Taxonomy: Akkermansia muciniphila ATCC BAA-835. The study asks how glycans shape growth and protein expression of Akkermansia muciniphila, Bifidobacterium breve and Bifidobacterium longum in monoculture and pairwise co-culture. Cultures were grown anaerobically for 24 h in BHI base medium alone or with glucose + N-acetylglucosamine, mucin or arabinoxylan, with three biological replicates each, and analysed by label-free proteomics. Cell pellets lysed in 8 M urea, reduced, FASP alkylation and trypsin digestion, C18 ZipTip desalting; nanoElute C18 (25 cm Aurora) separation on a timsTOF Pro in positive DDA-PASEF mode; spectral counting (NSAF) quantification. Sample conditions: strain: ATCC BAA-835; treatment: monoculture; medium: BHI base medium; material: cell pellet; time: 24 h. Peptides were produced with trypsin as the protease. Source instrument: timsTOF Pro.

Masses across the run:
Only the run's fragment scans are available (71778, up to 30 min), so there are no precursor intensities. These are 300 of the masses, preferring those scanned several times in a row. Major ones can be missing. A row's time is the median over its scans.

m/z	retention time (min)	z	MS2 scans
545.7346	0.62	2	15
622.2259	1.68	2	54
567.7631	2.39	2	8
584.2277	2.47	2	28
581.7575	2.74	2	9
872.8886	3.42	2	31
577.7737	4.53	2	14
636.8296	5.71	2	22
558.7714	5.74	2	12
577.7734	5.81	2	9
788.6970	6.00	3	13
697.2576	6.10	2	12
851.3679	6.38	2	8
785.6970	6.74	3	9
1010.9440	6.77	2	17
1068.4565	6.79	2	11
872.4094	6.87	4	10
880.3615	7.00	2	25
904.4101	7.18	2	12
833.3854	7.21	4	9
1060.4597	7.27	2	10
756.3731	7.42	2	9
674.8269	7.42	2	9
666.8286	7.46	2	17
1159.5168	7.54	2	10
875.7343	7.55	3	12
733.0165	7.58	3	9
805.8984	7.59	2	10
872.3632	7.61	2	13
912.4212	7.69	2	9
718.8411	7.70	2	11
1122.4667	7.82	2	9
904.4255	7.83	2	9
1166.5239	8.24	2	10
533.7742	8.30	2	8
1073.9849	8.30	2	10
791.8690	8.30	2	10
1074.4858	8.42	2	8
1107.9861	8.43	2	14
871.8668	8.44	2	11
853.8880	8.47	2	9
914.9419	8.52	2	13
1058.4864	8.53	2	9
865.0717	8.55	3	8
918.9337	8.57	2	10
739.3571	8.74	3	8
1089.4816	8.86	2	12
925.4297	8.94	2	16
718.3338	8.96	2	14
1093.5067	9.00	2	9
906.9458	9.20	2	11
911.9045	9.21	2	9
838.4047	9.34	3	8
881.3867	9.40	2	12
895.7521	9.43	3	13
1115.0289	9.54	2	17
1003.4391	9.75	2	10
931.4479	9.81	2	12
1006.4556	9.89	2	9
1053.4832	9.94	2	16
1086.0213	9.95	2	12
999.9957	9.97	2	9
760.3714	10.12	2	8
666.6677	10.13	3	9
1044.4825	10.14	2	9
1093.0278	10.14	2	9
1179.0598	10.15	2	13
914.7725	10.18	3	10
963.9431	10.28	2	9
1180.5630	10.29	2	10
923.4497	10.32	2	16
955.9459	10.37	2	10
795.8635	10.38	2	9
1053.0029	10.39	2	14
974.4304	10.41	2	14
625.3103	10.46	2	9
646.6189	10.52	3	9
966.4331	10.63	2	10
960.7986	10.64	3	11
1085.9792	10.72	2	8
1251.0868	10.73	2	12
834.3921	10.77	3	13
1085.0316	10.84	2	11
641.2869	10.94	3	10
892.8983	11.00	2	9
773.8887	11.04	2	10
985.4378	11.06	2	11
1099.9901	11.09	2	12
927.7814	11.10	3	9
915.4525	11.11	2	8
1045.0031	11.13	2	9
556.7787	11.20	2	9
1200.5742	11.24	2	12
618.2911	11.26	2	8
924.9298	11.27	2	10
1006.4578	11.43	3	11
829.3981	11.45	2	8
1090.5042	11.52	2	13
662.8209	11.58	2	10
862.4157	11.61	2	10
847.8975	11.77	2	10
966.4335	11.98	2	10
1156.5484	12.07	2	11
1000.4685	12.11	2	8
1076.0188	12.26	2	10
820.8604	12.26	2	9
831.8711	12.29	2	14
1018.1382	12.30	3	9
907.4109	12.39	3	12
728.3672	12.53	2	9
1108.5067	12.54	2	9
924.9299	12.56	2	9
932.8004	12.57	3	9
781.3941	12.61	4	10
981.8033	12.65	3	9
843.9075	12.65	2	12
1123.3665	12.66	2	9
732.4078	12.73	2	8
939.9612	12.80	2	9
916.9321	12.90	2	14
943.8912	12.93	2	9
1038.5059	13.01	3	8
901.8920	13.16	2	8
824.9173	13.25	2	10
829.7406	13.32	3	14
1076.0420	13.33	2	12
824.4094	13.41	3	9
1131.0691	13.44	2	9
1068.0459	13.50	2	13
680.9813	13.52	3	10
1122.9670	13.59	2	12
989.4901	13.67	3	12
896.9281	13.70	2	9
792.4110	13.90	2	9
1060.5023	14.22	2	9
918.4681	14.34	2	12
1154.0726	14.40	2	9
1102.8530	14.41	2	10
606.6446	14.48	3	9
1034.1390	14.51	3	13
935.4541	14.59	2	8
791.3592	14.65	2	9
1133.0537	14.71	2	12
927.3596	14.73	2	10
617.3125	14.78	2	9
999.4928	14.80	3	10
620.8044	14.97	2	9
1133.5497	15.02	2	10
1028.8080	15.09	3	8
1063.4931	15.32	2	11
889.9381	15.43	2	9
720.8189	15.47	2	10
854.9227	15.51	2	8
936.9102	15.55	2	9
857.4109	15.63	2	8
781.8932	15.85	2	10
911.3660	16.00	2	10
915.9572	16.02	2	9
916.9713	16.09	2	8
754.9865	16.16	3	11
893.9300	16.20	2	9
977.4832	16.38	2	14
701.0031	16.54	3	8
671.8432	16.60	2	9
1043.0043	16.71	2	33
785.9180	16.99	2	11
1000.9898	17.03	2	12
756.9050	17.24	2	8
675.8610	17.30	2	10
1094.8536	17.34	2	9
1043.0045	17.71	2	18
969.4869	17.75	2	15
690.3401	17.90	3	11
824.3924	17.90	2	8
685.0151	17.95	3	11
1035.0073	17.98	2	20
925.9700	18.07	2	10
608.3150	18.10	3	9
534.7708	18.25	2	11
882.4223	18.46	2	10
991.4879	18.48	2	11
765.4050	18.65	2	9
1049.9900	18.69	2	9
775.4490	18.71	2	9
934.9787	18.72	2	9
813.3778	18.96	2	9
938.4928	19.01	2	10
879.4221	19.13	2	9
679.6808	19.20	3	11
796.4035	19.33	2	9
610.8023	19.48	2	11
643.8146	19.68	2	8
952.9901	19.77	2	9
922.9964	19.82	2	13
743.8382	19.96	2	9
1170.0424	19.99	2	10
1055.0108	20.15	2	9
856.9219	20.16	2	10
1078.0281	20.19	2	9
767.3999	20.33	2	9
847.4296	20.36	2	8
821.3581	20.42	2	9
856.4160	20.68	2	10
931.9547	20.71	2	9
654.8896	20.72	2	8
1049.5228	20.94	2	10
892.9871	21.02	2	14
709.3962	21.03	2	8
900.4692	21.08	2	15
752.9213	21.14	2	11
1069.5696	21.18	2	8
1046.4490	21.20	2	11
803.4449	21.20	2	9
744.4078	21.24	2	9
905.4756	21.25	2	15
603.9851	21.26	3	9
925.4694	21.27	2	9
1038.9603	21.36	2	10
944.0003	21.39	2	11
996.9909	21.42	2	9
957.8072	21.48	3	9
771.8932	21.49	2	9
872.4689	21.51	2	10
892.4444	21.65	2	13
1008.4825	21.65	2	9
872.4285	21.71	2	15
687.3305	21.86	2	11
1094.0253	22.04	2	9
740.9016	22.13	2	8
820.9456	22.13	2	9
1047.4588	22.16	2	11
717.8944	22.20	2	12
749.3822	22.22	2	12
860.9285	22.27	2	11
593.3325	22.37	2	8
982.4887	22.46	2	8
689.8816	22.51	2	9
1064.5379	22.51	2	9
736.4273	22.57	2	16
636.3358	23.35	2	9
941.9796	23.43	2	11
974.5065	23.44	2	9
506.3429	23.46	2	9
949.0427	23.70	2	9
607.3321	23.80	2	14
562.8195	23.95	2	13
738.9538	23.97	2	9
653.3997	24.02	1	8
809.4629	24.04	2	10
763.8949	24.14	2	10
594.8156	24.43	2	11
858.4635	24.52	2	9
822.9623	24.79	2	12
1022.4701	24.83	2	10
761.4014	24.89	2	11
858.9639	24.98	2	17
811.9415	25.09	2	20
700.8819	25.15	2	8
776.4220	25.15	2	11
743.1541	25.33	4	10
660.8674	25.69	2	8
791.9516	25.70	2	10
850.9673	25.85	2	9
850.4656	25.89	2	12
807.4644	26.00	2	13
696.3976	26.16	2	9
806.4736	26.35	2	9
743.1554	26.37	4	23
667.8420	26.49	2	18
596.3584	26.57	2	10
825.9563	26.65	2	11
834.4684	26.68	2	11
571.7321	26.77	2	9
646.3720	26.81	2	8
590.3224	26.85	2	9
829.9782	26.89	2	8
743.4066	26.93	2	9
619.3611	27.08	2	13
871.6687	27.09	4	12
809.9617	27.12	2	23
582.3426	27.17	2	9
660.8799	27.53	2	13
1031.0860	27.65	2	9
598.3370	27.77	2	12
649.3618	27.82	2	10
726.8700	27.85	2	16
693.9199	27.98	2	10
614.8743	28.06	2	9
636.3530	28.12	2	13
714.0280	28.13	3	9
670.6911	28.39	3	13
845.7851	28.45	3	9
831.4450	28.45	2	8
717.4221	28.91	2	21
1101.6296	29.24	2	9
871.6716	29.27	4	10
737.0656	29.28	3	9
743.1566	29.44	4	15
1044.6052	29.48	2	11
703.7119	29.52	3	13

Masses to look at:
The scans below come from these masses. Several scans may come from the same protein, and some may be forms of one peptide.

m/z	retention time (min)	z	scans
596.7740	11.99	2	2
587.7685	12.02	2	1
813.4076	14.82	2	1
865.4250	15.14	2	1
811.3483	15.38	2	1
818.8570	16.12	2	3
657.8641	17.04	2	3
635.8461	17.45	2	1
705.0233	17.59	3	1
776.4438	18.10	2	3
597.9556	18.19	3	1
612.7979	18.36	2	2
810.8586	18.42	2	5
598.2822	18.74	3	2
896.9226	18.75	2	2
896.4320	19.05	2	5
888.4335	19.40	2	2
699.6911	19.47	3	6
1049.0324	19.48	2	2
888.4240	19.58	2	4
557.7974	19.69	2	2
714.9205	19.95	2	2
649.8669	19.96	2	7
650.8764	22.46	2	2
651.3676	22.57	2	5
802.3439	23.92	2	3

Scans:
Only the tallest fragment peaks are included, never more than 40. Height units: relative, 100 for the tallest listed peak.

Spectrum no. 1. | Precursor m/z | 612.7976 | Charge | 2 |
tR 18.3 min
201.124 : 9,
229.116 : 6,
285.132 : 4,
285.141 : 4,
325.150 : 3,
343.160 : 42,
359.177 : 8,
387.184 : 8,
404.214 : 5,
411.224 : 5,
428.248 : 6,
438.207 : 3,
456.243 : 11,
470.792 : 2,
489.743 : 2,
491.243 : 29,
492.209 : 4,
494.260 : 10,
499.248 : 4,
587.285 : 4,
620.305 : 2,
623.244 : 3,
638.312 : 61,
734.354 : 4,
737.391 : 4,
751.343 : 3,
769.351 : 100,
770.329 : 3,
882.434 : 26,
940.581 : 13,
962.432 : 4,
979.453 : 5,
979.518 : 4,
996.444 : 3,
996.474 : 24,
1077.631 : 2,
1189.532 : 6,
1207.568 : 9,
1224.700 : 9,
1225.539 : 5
Hits:
* DLNIMFSQEK | secure
Fragment matches: 769.351 -> y6 | 638.312 -> y5 | 343.160 -> b3 | 491.243 -> y4 | 882.434 -> y7 | 996.474 -> y8 | 456.243 -> b4 | 201.124 -> a2 | 387.184 -> y3-NH3 | 428.248 -> a4 | 229.116 -> b2 | 979.453 -> y8-NH3 | 404.214 -> y3 | 587.285 -> b5 | 734.354 -> b6 | 492.209 -> internal FSQE | 325.150 -> b3-H2O | 751.343 -> y6-H2O | 489.743 -> y8-H2O²⁺ | 620.305 -> y5-H2O

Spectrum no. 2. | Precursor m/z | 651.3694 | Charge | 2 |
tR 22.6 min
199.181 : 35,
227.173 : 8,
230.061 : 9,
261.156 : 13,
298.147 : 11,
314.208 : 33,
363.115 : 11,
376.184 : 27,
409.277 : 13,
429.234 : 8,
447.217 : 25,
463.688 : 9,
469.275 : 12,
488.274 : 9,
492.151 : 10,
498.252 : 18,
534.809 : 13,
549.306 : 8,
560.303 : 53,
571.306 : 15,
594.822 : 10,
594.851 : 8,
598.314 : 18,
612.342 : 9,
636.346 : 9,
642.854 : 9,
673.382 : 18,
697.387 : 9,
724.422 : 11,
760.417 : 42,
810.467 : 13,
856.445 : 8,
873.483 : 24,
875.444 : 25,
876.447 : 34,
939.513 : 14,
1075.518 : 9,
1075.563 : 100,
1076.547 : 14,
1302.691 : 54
Hits:
* LISLDSLLAN[Deamidated]NK | probable
* LISLDSLLANN[Deamidated]K | outside chance
The site of the modification is ambiguous.
Fragment matches, taking the likeliest candidate: 1075.563 -> y10 | 560.303 -> y5 | 760.417 -> y7 | 199.181 -> a2 | 314.208 -> b3 | 376.184 -> y3 | 447.217 -> y4 | 875.444 -> y8 | 673.382 -> y6 | 409.277 -> b4-H2O | 261.156 -> y2 | 724.422 -> b7-H2O | 594.822 -> y11²⁺ | 642.854 -> prec-NH3²⁺ | 227.173 -> b2 | 429.234 -> internal ISLD

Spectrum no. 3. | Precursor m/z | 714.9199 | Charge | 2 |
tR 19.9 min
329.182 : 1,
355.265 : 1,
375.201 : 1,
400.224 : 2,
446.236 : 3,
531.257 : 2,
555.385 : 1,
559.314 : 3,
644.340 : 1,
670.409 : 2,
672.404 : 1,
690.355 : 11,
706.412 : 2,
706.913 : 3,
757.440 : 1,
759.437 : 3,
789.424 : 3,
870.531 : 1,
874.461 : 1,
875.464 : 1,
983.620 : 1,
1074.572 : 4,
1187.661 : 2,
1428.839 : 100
Hits:
* KLISLDSLLANNK | secure
Fragment matches: 1428.839 -> prec | 1074.572 -> y10 | 446.236 -> y4 | 759.437 -> y7 | 706.913 -> prec-NH3²⁺ iso1 | 559.314 -> y5 | 1187.661 -> y11 | 706.412 -> prec-NH3²⁺ | 670.409 -> b6 | 555.385 -> b5 | 983.620 -> b9 | 870.531 -> b8 | 757.440 -> b7 | 875.464 -> y8 iso1 | 375.201 -> y3 | 874.461 -> y8 | 355.265 -> b3 | 672.404 -> y6

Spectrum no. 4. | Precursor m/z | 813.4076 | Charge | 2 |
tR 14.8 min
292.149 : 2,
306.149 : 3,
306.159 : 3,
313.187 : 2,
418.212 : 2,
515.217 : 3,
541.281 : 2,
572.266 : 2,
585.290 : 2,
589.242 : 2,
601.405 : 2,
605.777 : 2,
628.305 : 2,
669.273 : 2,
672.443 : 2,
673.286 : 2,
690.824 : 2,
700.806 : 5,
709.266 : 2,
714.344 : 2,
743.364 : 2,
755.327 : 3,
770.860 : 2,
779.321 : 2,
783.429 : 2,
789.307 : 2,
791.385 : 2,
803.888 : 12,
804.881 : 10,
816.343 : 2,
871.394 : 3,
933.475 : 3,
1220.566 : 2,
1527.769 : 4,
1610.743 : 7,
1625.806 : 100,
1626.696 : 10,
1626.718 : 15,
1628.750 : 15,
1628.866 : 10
Hits:
* PHASEESTDALTVLR | uncertain
Fragment matches: 1625.806 -> prec | 804.881 -> prec-NH3²⁺ | 306.159 -> b3 | 672.443 -> y6 | 601.405 -> y5

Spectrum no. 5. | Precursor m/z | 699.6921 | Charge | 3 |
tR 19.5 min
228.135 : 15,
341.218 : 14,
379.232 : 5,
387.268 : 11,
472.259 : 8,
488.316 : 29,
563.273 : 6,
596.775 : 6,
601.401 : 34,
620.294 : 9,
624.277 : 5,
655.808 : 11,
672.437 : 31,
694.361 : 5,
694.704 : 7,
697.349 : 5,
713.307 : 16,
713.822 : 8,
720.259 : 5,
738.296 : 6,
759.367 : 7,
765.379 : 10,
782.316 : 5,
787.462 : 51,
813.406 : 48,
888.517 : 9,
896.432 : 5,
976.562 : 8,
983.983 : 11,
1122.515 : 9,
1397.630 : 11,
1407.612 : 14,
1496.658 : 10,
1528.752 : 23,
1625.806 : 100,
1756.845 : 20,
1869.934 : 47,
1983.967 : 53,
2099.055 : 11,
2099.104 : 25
Hits:
* INLMPHASEESTDALTVLR | secure
Fragment matches: 1625.806 -> y15 | 1983.967 -> y18 | 787.462 -> y7 | 813.406 -> y15²⁺ | 1869.934 -> y17 | 601.401 -> y5 | 672.437 -> y6 | 488.316 -> y4 | 1528.752 -> y14 | 1756.845 -> y16 | 713.307 -> b13²⁺ | 228.135 -> b2 | 341.218 -> b3 | 1407.612 -> b13-H2O | 655.808 -> b12²⁺ | 983.983 -> y18-NH3²⁺ | 387.268 -> y3 | 1496.658 -> b14 | 1122.515 -> b10 | 888.517 -> y8 | 472.259 -> b4 | 596.775 -> b11-NH3²⁺ | 896.432 -> b17-H2O²⁺

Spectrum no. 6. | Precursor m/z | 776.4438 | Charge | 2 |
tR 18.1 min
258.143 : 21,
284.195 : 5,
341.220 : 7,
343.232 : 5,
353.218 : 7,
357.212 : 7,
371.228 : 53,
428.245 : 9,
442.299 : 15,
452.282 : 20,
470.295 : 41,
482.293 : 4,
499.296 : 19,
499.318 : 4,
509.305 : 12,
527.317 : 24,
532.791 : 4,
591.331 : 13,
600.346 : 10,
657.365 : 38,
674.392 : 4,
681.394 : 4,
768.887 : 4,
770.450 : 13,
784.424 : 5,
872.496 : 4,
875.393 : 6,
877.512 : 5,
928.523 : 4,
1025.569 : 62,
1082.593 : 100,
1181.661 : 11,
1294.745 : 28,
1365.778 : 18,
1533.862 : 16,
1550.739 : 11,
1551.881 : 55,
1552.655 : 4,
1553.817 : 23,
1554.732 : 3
Hits:
* SVALVGPGTIGTPVGAR | secure
Fragment matches: 1082.593 -> y12 | 1025.569 -> y11 | 1551.881 -> prec | 371.228 -> b4 | 470.295 -> b5 | 657.365 -> y7 | 1294.745 -> y14 | 527.317 -> b6 | 258.143 -> b3 | 452.282 -> b5-H2O | 499.296 -> y5 | 1365.778 -> y15 | 442.299 -> a5 | 770.450 -> y8 | 591.331 -> y13²⁺ | 509.305 -> b6-H2O | 1181.661 -> y13 | 600.346 -> y6 | 341.220 -> internal ALVG | 353.218 -> b4-H2O | 284.195 -> internal VAL | 343.232 -> a4 | 877.512 -> b10-H2O | 499.318 -> a6 | 681.394 -> b8 | 674.392 -> y15-H2O²⁺ | 532.791 -> y12-H2O²⁺ | 928.523 -> y10

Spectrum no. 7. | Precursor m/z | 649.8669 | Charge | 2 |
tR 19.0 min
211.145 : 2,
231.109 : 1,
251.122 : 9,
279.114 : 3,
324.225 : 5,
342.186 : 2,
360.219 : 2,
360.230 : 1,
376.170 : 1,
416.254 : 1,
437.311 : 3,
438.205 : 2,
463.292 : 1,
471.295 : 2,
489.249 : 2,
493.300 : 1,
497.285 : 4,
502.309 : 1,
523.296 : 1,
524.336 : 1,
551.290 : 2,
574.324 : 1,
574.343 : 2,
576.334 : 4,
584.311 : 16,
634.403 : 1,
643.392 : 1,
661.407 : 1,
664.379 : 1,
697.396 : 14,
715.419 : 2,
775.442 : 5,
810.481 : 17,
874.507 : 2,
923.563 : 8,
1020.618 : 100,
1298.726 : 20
Hits:
* FMPLLLSHNVK | secure
Fragment matches: 1020.618 -> y9 | 1298.726 -> prec | 810.481 -> y7 | 584.311 -> y5 | 697.396 -> y6 | 251.122 -> a2 | 923.563 -> y8 | 324.225 -> internal PLL | 497.285 -> y4 | 576.334 -> y10²⁺ | 279.114 -> b2 | 437.311 -> internal PLLL | 211.145 -> internal PL | 489.249 -> b4 | 438.205 -> internal SHNV | 342.186 -> internal MPL | 360.219 -> y3 | 715.419 -> b6 | 376.170 -> b3 | 502.309 -> y9-NH3²⁺

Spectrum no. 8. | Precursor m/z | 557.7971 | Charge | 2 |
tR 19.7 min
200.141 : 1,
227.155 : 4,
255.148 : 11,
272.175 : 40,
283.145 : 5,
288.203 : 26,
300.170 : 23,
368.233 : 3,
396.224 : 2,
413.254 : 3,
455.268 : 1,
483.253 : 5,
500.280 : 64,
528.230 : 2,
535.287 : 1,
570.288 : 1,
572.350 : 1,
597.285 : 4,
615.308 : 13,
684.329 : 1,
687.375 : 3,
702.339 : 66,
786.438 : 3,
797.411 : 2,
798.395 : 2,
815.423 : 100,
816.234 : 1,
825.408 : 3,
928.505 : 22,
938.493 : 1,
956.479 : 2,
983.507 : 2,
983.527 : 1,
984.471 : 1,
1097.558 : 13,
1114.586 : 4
Hits:
* WLISDPDLR | secure
Fragment matches: 815.423 -> y7 | 702.339 -> y6 | 500.280 -> b4 | 272.175 -> a2 | 288.203 -> y2 | 300.170 -> b2 | 928.505 -> y8 | 615.308 -> b5 | 483.253 -> y4-NH3 | 1114.586 -> prec | 413.254 -> b3 | 797.411 -> y7-H2O | 798.395 -> y7-NH3 | 684.329 -> y6-H2O

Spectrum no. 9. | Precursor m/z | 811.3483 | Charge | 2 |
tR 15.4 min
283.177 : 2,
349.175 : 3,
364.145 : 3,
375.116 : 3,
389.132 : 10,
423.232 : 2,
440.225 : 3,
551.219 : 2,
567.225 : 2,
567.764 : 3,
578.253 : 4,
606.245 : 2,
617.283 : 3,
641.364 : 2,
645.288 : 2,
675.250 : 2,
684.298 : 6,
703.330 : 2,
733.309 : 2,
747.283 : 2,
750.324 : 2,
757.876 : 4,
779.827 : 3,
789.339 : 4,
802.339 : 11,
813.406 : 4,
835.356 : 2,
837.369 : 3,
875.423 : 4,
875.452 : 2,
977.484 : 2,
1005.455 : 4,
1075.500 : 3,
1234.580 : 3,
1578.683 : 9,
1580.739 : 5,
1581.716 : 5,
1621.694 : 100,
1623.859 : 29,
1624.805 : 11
Hits: none found

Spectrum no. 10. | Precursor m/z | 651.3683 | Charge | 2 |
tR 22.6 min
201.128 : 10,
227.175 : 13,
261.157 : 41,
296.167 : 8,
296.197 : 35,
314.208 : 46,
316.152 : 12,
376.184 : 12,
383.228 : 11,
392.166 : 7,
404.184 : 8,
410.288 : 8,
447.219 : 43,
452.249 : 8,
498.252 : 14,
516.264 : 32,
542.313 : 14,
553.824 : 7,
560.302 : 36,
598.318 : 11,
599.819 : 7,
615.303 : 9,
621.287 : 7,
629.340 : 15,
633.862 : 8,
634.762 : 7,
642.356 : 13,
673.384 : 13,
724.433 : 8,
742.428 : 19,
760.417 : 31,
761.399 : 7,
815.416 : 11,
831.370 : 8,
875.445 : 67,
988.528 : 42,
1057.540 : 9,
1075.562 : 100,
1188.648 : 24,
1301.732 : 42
The same precursor as scan 2 and at about the same time. Shared peaks include scan 2's y2, y3, y4, y5, y6, y7, y8 and y10.
Hits:
* LISLDSLLAN[Deamidated]NK | probable
* LISLDSLLANN[Deamidated]K | outside chance
The site of the modification is ambiguous.
Fragment matches, taking the likeliest candidate: 1075.562 -> y10 | 875.445 -> y8 | 314.208 -> b3 | 447.219 -> y4 | 988.528 -> y9 | 1301.732 -> prec | 261.157 -> y2 | 560.302 -> y5 | 296.197 -> b3-H2O | 760.417 -> y7 | 1188.648 -> y11 | 742.428 -> b7 | 629.340 -> b6 | 542.313 -> b5 | 227.175 -> b2 | 642.356 -> prec-H2O²⁺ | 673.384 -> y6 | 376.184 -> y3 | 316.152 -> internal SLD | 1057.540 -> y10-H2O | 724.433 -> b7-H2O

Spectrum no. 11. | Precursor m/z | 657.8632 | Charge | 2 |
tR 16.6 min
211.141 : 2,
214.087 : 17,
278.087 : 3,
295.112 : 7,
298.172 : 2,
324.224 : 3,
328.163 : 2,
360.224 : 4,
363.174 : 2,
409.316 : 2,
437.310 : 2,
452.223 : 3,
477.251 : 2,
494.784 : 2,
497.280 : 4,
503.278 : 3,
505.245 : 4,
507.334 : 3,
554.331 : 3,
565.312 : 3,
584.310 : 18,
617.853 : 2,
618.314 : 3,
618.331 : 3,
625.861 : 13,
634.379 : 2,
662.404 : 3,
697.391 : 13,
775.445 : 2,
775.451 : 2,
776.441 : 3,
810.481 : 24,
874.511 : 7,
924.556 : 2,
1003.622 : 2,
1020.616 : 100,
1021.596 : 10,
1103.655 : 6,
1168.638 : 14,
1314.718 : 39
Against scan 7, the neutral mass is about 15.99 Da heavier. Recurring here: scan 7's y3, y4, y5, y6, y7 and y9. Moved by the same mass: scan 7's b2 to 295.112, b4 to 505.245.
Hits:
* FM[Oxidation]PLLLSHNVK | secure
Fragment matches: 1020.616 -> y9 | 1314.718 -> prec | 810.481 -> y7 | 584.310 -> y5 | 1168.638 -> b10 | 697.391 -> y6 | 625.861 -> prec-CH4SO²⁺ | 295.112 -> b2 | 1103.655 -> y10-CH4SO | 497.280 -> y4 | 360.224 -> y3 | 505.245 -> b4 | 324.224 -> internal PLL | 618.331 -> b5 | 452.223 -> internal LSHN | 554.331 -> b5-CH4SO | 477.251 -> a4 | 437.310 -> internal PLLL | 211.141 -> internal PL | 328.163 -> b3-CH4SO

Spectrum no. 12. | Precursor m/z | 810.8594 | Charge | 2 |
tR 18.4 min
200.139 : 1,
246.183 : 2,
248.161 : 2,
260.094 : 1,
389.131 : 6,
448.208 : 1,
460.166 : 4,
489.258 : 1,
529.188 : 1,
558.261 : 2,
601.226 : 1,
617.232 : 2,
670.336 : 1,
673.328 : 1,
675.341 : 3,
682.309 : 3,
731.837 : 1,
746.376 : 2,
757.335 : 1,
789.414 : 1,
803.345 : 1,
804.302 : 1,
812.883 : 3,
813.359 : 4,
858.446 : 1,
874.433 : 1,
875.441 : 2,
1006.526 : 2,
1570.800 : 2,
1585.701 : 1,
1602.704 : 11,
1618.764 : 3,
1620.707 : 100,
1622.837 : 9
Hits:
* C[Carbamidomethyl]PMASAEQAWNDLK | probable
Fragment matches: 1620.707 -> prec | 389.131 -> b3 | 460.166 -> b4 | 675.341 -> y5 | 682.309 -> y12²⁺ | 746.376 -> y6 | 875.441 -> y7 iso1 | 489.258 -> y4 | 874.433 -> y7 | 529.188 -> b5-H2O

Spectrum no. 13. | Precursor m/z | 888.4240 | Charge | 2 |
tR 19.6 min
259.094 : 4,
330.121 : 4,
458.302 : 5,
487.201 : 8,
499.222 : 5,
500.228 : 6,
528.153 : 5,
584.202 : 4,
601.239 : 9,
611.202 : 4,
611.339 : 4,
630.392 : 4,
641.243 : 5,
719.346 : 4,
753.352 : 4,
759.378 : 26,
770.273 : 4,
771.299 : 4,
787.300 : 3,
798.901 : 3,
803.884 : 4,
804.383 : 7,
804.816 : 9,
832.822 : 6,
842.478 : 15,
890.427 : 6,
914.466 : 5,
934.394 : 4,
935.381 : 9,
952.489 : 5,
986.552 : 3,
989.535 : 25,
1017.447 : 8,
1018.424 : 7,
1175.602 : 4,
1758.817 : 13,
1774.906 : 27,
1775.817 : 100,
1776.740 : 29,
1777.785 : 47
Hits:
* EEIDNGEFPDTALLGR | probable
Fragment matches: 759.378 -> y14²⁺ | 989.535 -> y9 | 842.478 -> y8 | 601.239 -> b5 | 487.201 -> b4 | 641.243 -> b6-NH3 | 458.302 -> y4 | 259.094 -> b2 | 630.392 -> y6 | 770.273 -> b7-NH3 | 611.339 -> internal PDTALL | 1175.602 -> y11 | 934.394 -> b8 | 787.300 -> b7

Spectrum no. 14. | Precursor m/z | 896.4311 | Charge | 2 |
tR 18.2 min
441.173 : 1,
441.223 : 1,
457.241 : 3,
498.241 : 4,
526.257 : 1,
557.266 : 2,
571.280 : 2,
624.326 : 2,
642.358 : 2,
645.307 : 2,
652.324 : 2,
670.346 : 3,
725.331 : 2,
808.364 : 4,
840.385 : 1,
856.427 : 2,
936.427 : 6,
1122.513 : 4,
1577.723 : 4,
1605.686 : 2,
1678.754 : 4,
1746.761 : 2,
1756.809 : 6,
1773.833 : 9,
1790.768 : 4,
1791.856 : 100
Hits:
* LTGANGGVWGAYFGEHR | secure
Fragment matches: 1791.856 -> prec | 936.427 -> y8 | 1122.513 -> y9 | 1577.723 -> y15 | 498.241 -> y4 | 1678.754 -> y16 | 808.364 -> y6 | 670.346 -> b8 | 457.241 -> b5 | 856.427 -> b9 | 645.307 -> y5 | 642.358 -> a8 | 725.331 -> y13²⁺ | 571.280 -> b7 | 441.223 -> y3

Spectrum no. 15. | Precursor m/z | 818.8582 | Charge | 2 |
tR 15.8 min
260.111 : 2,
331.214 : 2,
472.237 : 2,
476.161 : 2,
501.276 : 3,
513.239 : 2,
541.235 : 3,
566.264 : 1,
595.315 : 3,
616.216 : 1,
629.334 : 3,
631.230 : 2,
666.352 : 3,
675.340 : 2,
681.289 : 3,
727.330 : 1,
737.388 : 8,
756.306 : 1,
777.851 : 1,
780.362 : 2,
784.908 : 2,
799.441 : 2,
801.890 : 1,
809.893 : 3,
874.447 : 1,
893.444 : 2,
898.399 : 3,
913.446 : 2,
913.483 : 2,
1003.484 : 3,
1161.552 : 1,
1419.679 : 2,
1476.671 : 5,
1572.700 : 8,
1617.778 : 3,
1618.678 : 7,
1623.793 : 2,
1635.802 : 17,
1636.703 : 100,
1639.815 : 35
Compared with scan 12, this peptide measures about 16.00 Da heavier. The peaks in common include that scan's y5 and y7. Shifted by that mass: that scan's b4 to 476.161.
Hits:
* C[Carbamidomethyl]PM[Oxidation]ASAEQAWNDLK | probable
Fragment matches: 1636.703 -> prec | 1476.671 -> y13 | 1003.484 -> y8 | 675.340 -> y5 | 476.161 -> b4 | 472.237 -> y4-NH3 | 874.447 -> y7 | 1161.552 -> y10 | 616.216 -> b6-H2O

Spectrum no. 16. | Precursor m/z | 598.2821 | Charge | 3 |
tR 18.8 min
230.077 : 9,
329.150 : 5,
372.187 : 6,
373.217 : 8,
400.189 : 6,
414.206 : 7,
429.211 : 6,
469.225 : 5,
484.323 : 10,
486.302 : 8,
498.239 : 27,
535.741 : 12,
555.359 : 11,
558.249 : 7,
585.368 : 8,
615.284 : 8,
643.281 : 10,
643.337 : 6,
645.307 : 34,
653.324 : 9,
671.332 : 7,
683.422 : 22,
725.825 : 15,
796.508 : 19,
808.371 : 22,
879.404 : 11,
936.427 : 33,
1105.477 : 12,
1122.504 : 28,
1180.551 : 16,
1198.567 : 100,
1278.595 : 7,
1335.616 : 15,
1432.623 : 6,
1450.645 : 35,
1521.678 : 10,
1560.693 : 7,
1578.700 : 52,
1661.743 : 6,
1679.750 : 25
Compared with scan 14, the neutral mass is about 0.98 Da heavier. Recurring here: scan 14's y4, y5, y6, y8 and y9. Moved by the same mass, divided by the ion's charge: scan 14's b8 to 671.332, y13²⁺ to 725.825, y15 to 1578.700, y16 to 1679.750.
Hits:
* LTGAN[Deamidated]GGVWGAYFGEHR | secure
Fragment matches: 1578.700 -> y15 | 1450.645 -> y13 | 645.307 -> y5 | 936.427 -> y8 | 1122.504 -> y9 | 498.239 -> y4 | 1679.750 -> y16 | 808.371 -> y6 | 725.825 -> y13²⁺ | 1335.616 -> y12 | 1105.477 -> y9-NH3 | 879.404 -> y7 | 1521.678 -> y14 | 653.324 -> b8-H2O | 230.077 -> internal N[Deamidated]GG | 1560.693 -> y15-H2O | 671.332 -> b8 | 1278.595 -> y11 | 1661.743 -> y16-H2O | 643.337 -> a8 | 1432.623 -> y13-H2O

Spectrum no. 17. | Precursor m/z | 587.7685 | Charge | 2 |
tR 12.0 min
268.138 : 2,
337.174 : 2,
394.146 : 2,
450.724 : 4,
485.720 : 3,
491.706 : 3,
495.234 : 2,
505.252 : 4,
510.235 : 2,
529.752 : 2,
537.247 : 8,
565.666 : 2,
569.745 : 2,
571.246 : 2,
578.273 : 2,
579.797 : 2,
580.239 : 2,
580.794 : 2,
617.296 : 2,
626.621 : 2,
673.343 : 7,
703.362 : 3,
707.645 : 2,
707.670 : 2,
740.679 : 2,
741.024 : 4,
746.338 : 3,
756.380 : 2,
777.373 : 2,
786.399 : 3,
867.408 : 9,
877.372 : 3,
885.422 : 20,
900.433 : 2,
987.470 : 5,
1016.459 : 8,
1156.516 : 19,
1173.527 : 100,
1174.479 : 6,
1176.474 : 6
Hits:
* TGMET[Dehydrated]PAC[Carbamidomethyl]GLR | favoured
* TGME[Dehydrated]TPAC[Carbamidomethyl]GLR | outside chance
The site of the modification is ambiguous.
Fragment matches, taking the likeliest candidate: 885.422 -> y8 | 867.408 -> y8-H2O | 537.247 -> y10²⁺ | 1016.459 -> y9 | 673.343 -> y6 | 505.252 -> y4 | 337.174 -> y6²⁺ | 756.380 -> y7

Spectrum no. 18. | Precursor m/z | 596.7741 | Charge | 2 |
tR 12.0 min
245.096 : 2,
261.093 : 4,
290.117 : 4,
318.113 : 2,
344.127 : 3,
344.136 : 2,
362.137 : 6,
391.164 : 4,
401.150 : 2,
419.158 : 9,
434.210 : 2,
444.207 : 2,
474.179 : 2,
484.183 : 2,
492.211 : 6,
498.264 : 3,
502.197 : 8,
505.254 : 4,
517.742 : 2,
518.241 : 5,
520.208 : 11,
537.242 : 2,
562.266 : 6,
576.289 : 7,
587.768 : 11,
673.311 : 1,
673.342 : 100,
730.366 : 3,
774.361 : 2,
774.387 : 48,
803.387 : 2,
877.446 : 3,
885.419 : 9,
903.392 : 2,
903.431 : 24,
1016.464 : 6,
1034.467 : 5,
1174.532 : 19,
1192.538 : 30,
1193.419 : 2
Hits:
* TGMETPAC[Carbamidomethyl]GLR | secure
Fragment matches: 673.342 -> y6 | 774.387 -> y7 | 1192.538 -> prec | 903.431 -> y8 | 587.768 -> prec-H2O²⁺ | 520.208 -> b5 | 885.419 -> y8-H2O | 419.158 -> b4 | 502.197 -> b5-H2O | 576.289 -> y5 | 1016.464 -> y9-H2O | 362.137 -> internal MET | 492.211 -> a5 | 1034.467 -> y9 | 391.164 -> a4 | 505.254 -> y4 | 290.117 -> b3 | 344.127 -> internal MET-H2O | 537.242 -> y10-H2O²⁺ | 517.742 -> y9²⁺ | 401.150 -> b4-H2O | 318.113 -> internal GME

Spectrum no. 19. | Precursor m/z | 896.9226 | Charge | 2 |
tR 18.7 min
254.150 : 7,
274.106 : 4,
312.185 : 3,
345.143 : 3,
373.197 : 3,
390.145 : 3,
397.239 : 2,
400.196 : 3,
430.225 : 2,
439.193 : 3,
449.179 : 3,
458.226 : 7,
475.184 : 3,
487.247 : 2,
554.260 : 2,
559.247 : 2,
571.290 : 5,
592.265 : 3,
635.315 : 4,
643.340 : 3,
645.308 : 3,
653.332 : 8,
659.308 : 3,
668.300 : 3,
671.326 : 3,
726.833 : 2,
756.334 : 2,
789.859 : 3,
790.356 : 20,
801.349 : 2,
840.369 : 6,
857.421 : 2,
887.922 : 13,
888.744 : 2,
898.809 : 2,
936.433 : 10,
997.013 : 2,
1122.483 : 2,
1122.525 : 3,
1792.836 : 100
Same neutral mass as scan 16, at another charge and at about the same time. Shared peaks include that scan's b8, y5, y8 and y9.
Hits:
* LTGAN[Deamidated]GGVWGAYFGEHR | probable
Fragment matches: 1792.836 -> prec | 790.356 -> y6-H2O | 887.922 -> prec-H2O²⁺ | 936.433 -> y8 | 653.332 -> b8-H2O | 254.150 -> b3-H2O | 458.226 -> b5 | 840.369 -> y16²⁺ | 345.143 -> internal TGAN[Deamidated] | 671.326 -> b8 | 645.308 -> y5 | 400.196 -> internal GGVW | 789.859 -> y15²⁺ | 1122.525 -> y9 | 659.308 -> y12-H2O²⁺ | 643.340 -> a8 | 857.421 -> b9 | 801.349 -> b16-NH3²⁺ | 554.260 -> b7-H2O

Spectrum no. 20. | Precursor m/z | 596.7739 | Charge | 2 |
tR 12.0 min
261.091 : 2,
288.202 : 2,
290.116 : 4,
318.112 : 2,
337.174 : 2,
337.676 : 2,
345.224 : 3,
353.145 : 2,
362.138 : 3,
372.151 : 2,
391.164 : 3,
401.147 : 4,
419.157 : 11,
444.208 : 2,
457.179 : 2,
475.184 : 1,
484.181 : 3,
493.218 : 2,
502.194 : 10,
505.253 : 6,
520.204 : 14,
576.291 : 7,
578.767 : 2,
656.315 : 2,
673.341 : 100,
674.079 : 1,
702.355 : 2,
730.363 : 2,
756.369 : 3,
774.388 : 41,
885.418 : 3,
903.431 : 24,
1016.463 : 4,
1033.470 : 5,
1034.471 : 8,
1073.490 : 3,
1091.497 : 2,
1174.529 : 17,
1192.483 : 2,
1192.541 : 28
The same precursor as scan 18 and at about the same time. Recurring here: that scan's b4, b5, y4, y5, y6, y7, y8 and y9.
Hits:
* TGMETPAC[Carbamidomethyl]GLR | secure
Fragment matches: 673.341 -> y6 | 774.388 -> y7 | 1192.541 -> prec | 903.431 -> y8 | 520.204 -> b5 | 419.157 -> b4 | 502.194 -> b5-H2O | 1034.471 -> y9 | 576.291 -> y5 | 505.253 -> y4 | 401.147 -> b4-H2O | 1016.463 -> y9-H2O | 290.116 -> b3 | 885.418 -> y8-H2O | 362.138 -> internal MET | 1073.490 -> y10-H2O | 345.224 -> y3 | 391.164 -> a4 | 337.174 -> y6²⁺ | 656.315 -> y6-NH3 | 318.112 -> internal GME | 261.091 -> internal ME | 1091.497 -> y10 | 288.202 -> y2

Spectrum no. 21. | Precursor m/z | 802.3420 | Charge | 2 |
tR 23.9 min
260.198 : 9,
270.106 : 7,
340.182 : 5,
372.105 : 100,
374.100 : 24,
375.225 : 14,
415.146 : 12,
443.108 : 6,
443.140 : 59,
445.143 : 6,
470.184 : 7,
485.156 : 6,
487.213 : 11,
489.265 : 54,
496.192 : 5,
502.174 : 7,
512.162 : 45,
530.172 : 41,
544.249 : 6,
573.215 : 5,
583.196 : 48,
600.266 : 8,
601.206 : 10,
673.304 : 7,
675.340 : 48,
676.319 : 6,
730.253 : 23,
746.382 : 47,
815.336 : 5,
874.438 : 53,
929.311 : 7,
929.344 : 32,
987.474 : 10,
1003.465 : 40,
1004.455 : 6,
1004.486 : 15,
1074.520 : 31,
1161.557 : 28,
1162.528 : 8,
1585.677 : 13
Compared with scan 12, the neutral mass is about 17.03 Da lighter. Shared peaks include that scan's y4, y5, y6 and y7. Shifted by that mass: scan 12's b3 to 372.105, b4 to 443.140.
Hits:
* C[Pyro-carbamidomethyl]PMASAEQAWNDLK | favoured
Fragment matches: 372.105 -> b3 | 443.140 -> b4 | 489.265 -> y4 | 874.438 -> y7 | 675.340 -> y5 | 583.196 -> b6-H2O | 746.382 -> y6 | 512.162 -> b5-H2O | 530.172 -> b5 | 1003.465 -> y8 | 929.344 -> b9 | 1074.520 -> y9 | 1161.557 -> y10 | 730.253 -> b7 | 375.225 -> y3 | 415.146 -> a4 | 601.206 -> b6 | 260.198 -> y2 | 502.174 -> a5 | 673.304 -> y12-H2O²⁺ | 573.215 -> a6

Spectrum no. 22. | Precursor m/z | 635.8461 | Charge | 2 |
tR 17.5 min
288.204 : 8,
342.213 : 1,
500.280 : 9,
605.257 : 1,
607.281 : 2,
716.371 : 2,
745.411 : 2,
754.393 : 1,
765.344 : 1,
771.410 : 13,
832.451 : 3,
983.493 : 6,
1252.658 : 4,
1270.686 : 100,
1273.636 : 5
Hits:
* RWLISDPDLR | uncertain
Fragment matches: 1270.686 -> prec | 771.410 -> b6 | 500.280 -> y4 | 288.204 -> y2 | 983.493 -> b8 | 754.393 -> b6-NH3

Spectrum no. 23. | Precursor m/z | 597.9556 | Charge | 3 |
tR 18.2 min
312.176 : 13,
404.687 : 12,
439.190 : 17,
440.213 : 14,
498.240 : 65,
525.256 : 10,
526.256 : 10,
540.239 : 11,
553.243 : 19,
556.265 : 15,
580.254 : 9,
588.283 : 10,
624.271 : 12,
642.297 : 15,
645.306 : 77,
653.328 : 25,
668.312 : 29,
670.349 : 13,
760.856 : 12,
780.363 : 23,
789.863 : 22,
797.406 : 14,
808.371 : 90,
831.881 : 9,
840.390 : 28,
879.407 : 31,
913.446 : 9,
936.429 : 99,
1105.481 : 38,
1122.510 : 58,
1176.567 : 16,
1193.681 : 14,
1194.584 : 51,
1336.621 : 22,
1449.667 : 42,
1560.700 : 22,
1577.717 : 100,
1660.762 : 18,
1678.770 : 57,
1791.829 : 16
The same neutral mass as scan 14, in a different charge state and at about the same time. Recurring here: that scan's b8, y4, y5, y6, y8, y9, y15 and y16.
Hits:
* LTGANGGVWGAYFGEHR | secure
Fragment matches: 1577.717 -> y15 | 936.429 -> y8 | 808.371 -> y6 | 645.306 -> y5 | 498.240 -> y4 | 1122.510 -> y9 | 1678.770 -> y16 | 1449.667 -> y13 | 1105.481 -> y9-NH3 | 879.407 -> y7 | 668.312 -> y12²⁺ | 653.328 -> b8-NH3 | 780.363 -> y15-H2O²⁺ | 1560.700 -> y15-NH3 | 553.243 -> y9-NH3²⁺ | 1660.762 -> y16-H2O | 440.213 -> y7²⁺ | 670.349 -> b8 | 312.176 -> y2 | 404.687 -> y6²⁺ | 760.856 -> y14²⁺ | 913.446 -> b10

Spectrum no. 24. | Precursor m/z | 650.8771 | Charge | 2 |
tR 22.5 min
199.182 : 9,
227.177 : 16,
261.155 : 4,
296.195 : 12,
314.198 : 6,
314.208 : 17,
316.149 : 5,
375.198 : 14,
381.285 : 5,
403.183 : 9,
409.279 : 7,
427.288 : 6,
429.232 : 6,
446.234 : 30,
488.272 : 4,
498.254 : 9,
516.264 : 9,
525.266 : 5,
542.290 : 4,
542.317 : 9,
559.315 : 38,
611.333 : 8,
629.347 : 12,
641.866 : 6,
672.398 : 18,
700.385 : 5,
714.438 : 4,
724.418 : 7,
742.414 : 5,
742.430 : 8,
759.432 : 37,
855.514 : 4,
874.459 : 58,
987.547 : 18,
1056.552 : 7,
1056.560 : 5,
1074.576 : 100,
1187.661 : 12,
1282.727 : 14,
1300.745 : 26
Against scan 10, the neutral mass is about 0.98 Da lighter. Recurring here: that scan's b2, b3, b5, b6, b7 and y2. Moved by the same mass: that scan's y3 to 375.198, y4 to 446.234, y5 to 559.315, y6 to 672.398, y7 to 759.432.
Hits:
* LISLDSLLANNK | secure
Fragment matches: 1074.576 -> y10 | 874.459 -> y8 | 559.315 -> y5 | 759.432 -> y7 | 446.234 -> y4 | 1300.745 -> prec | 987.547 -> y9 | 672.398 -> y6 | 314.208 -> b3 | 227.177 -> b2 | 375.198 -> y3 | 629.347 -> b6 | 296.195 -> b3-H2O | 1187.661 -> y11 | 199.182 -> a2 | 542.317 -> b5 | 403.183 -> internal SLDS | 742.430 -> b7 | 611.333 -> b6-H2O | 724.418 -> b7-H2O | 409.279 -> b4-H2O | 641.866 -> prec-H2O²⁺ | 427.288 -> b4 | 429.232 -> internal ISLD | 742.414 -> y7-NH3 | 316.149 -> internal SLD | 1056.560 -> y10-H2O | 855.514 -> b8 | 261.155 -> y2 | 714.438 -> a7 | 542.290 -> y5-NH3

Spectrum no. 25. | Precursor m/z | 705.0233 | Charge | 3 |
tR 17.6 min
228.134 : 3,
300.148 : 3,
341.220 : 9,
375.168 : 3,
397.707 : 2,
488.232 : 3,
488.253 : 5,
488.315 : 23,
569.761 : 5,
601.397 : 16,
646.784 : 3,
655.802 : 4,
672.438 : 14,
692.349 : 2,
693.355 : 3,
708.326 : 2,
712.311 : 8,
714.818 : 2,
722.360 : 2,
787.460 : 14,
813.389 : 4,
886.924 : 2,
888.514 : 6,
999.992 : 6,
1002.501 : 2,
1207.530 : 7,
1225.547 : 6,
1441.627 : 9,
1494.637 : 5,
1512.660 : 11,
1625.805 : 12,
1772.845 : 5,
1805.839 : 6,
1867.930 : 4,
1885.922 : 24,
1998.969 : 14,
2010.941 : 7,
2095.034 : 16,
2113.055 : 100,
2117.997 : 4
Compared with scan 5, this peptide measures about 15.99 Da heavier. Recurring here: scan 5's b2, b3, y4, y5, y6, y7, y8 and y15. Moved by the same mass: that scan's b4 to 488.253, b14 to 1512.660, y16 to 1772.845, y17 to 1885.922.
Hits:
* INLM[Oxidation]PHASEESTDALTVLR | secure
Fragment matches: 2113.055 -> prec | 1885.922 -> y17 | 488.315 -> y4 | 601.397 -> y5 | 787.460 -> y7 | 672.438 -> y6 | 1625.805 -> y15 | 1512.660 -> b14 | 1441.627 -> b13 | 341.220 -> b3 | 712.311 -> b13-H2O²⁺ | 1207.530 -> b11-H2O | 1225.547 -> b11 | 888.514 -> y8 | 1494.637 -> b14-H2O | 569.761 -> b10²⁺ | 488.253 -> b4 | 1772.845 -> y16 | 1867.930 -> y17-H2O | 375.168 -> internal NLM[Oxidation] | 228.134 -> b2 | 886.924 -> y16²⁺ | 722.360 -> b6

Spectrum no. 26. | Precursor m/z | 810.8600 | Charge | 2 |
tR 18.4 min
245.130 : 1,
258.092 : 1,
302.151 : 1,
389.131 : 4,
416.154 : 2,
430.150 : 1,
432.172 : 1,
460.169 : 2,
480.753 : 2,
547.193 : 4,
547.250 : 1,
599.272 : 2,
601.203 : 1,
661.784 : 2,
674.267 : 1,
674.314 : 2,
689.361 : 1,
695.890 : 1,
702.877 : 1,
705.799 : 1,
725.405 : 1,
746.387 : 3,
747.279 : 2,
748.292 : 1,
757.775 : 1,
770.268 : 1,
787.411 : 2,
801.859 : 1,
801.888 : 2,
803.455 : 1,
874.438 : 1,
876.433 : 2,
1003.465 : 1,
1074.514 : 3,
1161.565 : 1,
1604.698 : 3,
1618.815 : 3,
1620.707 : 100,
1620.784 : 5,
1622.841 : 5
Same precursor as scan 12 and at about the same time. The peaks in common include scan 12's b3, b4, y6 and y7.
Hits:
* C[Carbamidomethyl]PMASAEQAWNDLK | probable
Fragment matches: 1620.707 -> prec | 547.193 -> b5 | 389.131 -> b3 | 1074.514 -> y9 | 746.387 -> y6 | 460.169 -> b4 | 747.279 -> b7 | 432.172 -> a4 | 874.438 -> y7 | 1161.565 -> y10 | 1003.465 -> y8 | 801.859 -> prec-H2O²⁺ | 258.092 -> b2

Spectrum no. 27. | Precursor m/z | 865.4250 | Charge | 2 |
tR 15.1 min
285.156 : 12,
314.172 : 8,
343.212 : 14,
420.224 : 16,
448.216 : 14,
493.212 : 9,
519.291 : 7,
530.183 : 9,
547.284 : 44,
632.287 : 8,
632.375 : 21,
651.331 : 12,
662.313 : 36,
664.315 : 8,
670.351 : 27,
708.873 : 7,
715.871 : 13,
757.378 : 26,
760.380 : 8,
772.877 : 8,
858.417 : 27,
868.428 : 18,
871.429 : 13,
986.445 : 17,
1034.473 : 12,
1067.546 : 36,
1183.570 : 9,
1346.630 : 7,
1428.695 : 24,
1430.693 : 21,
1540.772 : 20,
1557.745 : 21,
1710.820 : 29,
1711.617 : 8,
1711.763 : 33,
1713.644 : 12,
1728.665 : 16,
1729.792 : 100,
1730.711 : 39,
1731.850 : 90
Hits:
* GINYVDPVNSPETPAR as its M+1 isotope | probable
Fragment matches: 547.284 -> b5 | 1067.546 -> y10 | 662.313 -> b6 | 670.351 -> y6 | 757.378 -> y7 | 420.224 -> a4 | 448.216 -> b4 | 343.212 -> y3 | 871.429 -> y8 | 285.156 -> b3 | 519.291 -> a5

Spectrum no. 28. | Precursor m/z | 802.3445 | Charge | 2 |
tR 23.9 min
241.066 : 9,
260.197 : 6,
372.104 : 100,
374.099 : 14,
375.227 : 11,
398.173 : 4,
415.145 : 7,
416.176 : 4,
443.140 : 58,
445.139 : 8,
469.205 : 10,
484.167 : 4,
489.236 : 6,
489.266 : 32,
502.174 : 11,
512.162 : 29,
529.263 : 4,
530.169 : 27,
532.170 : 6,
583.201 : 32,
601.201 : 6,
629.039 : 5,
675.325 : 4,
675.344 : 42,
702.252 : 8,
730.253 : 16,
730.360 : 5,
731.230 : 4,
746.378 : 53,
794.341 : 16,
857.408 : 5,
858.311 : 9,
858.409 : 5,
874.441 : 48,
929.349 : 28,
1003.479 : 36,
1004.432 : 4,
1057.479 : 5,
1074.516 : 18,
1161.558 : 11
Against scan 12, this peptide measures about 17.03 Da lighter. Shared peaks include that scan's y4, y5, y6 and y7. Moved by the same mass: that scan's b3 to 372.104, b4 to 443.140.
Hits:
* C[Pyro-carbamidomethyl]PMASAEQAWNDLK | favoured
Fragment matches: 372.104 -> b3 | 443.140 -> b4 | 746.378 -> y6 | 874.441 -> y7 | 675.344 -> y5 | 1003.479 -> y8 | 489.266 -> y4 | 583.201 -> b6-H2O | 512.162 -> b5-H2O | 929.349 -> b9 | 530.169 -> b5 | 1074.516 -> y9 | 730.253 -> b7 | 502.174 -> a5 | 1161.558 -> y10 | 375.227 -> y3 | 858.311 -> b8 | 241.066 -> b2 | 415.145 -> a4 | 260.197 -> y2 | 601.201 -> b6 | 858.409 -> y7-NH3 iso1 | 857.408 -> y7-NH3 | 1057.479 -> y9-NH3 | 416.176 -> internal SAEQ

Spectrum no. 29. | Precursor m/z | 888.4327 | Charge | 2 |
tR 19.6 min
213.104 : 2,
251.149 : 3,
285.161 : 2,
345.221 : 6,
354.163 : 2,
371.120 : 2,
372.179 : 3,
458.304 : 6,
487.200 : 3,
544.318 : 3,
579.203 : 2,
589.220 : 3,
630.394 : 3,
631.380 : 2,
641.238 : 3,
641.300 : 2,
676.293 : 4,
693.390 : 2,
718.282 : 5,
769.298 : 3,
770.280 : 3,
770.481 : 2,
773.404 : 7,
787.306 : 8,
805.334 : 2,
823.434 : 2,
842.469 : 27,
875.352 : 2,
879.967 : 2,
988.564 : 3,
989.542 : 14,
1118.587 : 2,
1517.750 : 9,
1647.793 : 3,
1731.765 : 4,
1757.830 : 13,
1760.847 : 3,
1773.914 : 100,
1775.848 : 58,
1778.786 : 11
The same precursor as scan 13 and at about the same time. Recurring here: scan 13's b4, b7, y4, y6, y8 and y9.
Hits:
* EEIDNGEFPDTALLGR | probable
Fragment matches: 842.469 -> y8 | 989.542 -> y9 | 1517.750 -> y14 | 787.306 -> b7 | 345.221 -> y3 | 458.304 -> y4 | 641.238 -> b6-NH3 | 770.280 -> b7-NH3 | 630.394 -> y6 | 769.298 -> b7-H2O | 372.179 -> b3 | 487.200 -> b4 | 1118.587 -> y10 | 354.163 -> b3-H2O

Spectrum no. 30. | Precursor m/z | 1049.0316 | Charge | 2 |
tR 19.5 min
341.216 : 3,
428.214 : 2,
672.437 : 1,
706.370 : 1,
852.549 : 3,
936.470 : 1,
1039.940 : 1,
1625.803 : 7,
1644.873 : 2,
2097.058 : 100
The same neutral mass as scan 5, in a different charge state and at about the same time. Recurring here: scan 5's b3, y6 and y15.
Hits:
* INLMPHASEESTDALTVLR | uncertain
Fragment matches: 2097.058 -> prec | 1625.803 -> y15 | 341.216 -> b3 | 672.437 -> y6 | 706.370 -> b6

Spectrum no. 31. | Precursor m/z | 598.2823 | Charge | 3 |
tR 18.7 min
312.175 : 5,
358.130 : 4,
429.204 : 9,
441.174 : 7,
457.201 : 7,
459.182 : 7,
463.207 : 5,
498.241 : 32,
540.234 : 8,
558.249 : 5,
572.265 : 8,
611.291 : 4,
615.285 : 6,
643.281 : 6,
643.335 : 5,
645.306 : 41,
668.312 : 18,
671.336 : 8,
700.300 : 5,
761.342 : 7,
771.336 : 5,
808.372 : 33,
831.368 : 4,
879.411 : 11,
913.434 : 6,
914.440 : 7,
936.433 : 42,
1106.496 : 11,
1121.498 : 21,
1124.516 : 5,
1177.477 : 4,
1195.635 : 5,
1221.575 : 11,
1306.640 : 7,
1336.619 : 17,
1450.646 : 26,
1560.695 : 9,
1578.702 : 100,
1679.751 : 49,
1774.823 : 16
Same precursor as scan 16 and at about the same time. Shared peaks include that scan's y4, y5, y6, y7, y8, y13, y15 and y16.
Hits:
* LTGAN[Deamidated]GGVWGAYFGEHR | secure
Fragment matches: 1578.702 -> y15 | 1679.751 -> y16 | 936.433 -> y8 | 645.306 -> y5 | 808.372 -> y6 | 498.241 -> y4 | 1450.646 -> y13 | 668.312 -> y12²⁺ | 879.411 -> y7 | 1221.575 -> y10 | 1560.695 -> y15-H2O | 572.265 -> b7 | 671.336 -> b8 | 761.342 -> y14²⁺ | 914.440 -> b10 | 643.335 -> a8 | 312.175 -> y2 | 611.291 -> y10²⁺ | 831.368 -> y16-H2O²⁺

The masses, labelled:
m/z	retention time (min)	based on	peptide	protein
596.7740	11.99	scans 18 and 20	TGMETPAC[Carbamidomethyl]GLR	NADH-quinone oxidoreductase subunit J (B2ULY4)
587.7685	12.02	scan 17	TGMET[Dehydrated]PAC[Carbamidomethyl]GLR (site uncertain)	NADH-quinone oxidoreductase subunit J (B2ULY4)
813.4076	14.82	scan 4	PHASEESTDALTVLR (uncertain)	Verru_Chthon cassette protein A (B2ULX2), if the peptide is right
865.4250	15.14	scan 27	GINYVDPVNSPETPAR as its M+1 isotope	Verru_Chthon cassette protein A (B2ULX2)
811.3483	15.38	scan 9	not assigned	-
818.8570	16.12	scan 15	C[Carbamidomethyl]PM[Oxidation]ASAEQAWNDLK	NADH-quinone oxidoreductase subunit J (B2ULY4)
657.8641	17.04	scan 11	FM[Oxidation]PLLLSHNVK	Verru_Chthon cassette protein A (B2ULX2)
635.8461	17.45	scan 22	RWLISDPDLR (uncertain)	Verru_Chthon cassette protein A (B2ULX2), if the peptide is right
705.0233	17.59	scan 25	INLM[Oxidation]PHASEESTDALTVLR	Verru_Chthon cassette protein A (B2ULX2)
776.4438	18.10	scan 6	SVALVGPGTIGTPVGAR	Verru_Chthon cassette protein A (B2ULX2)
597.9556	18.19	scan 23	LTGANGGVWGAYFGEHR	Verru_Chthon cassette protein A (B2ULX2)
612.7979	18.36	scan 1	DLNIMFSQEK	Verru_Chthon cassette protein A (B2ULX2)
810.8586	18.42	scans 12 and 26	C[Carbamidomethyl]PMASAEQAWNDLK	NADH-quinone oxidoreductase subunit J (B2ULY4)
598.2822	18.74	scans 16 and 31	LTGAN[Deamidated]GGVWGAYFGEHR	Verru_Chthon cassette protein A (B2ULX2)
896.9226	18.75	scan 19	LTGAN[Deamidated]GGVWGAYFGEHR	Verru_Chthon cassette protein A (B2ULX2)
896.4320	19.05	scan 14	LTGANGGVWGAYFGEHR	Verru_Chthon cassette protein A (B2ULX2)
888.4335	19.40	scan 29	EEIDNGEFPDTALLGR	NADH-quinone oxidoreductase subunit J (B2ULY4)
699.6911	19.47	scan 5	INLMPHASEESTDALTVLR	Verru_Chthon cassette protein A (B2ULX2)
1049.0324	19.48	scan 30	INLMPHASEESTDALTVLR (uncertain)	Verru_Chthon cassette protein A (B2ULX2), if the peptide is right
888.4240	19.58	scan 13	EEIDNGEFPDTALLGR	NADH-quinone oxidoreductase subunit J (B2ULY4)
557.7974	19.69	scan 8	WLISDPDLR	Verru_Chthon cassette protein A (B2ULX2)
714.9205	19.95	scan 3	KLISLDSLLANNK	Verru_Chthon cassette protein A (B2ULX2)
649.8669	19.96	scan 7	FMPLLLSHNVK	Verru_Chthon cassette protein A (B2ULX2)
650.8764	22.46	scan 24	LISLDSLLANNK	Verru_Chthon cassette protein A (B2ULX2)
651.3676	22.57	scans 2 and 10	LISLDSLLAN[Deamidated]NK (site uncertain)	Verru_Chthon cassette protein A (B2ULX2)
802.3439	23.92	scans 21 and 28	C[Pyro-carbamidomethyl]PMASAEQAWNDLK (uncertain)	NADH-quinone oxidoreductase subunit J (B2ULY4), if the peptide is right

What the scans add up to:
- Scans 1, 2, 3, 5, 6, 7, 8, 10, 11, 14, 16, 19, 23, 24, 25, 27 and 31: 9 peptides of Verru_Chthon cassette protein A (Amuc_0172, B2ULX2). These scans cover residues 137-145, 169-185, 231-249, 281-293, 326-335, 475-502 and 1246-1261 of its 1299 residues. Scans 4, 22 and 30 may belong here too.
- Scans 12, 13, 15, 17, 18, 20, 26 and 29: 3 peptides of NADH-quinone oxidoreductase subunit J (Amuc_1608, B2ULY4). These scans cover residues 124-137, 148-158 and 187-202 of its 236 residues. Scans 21 and 28 may belong here too.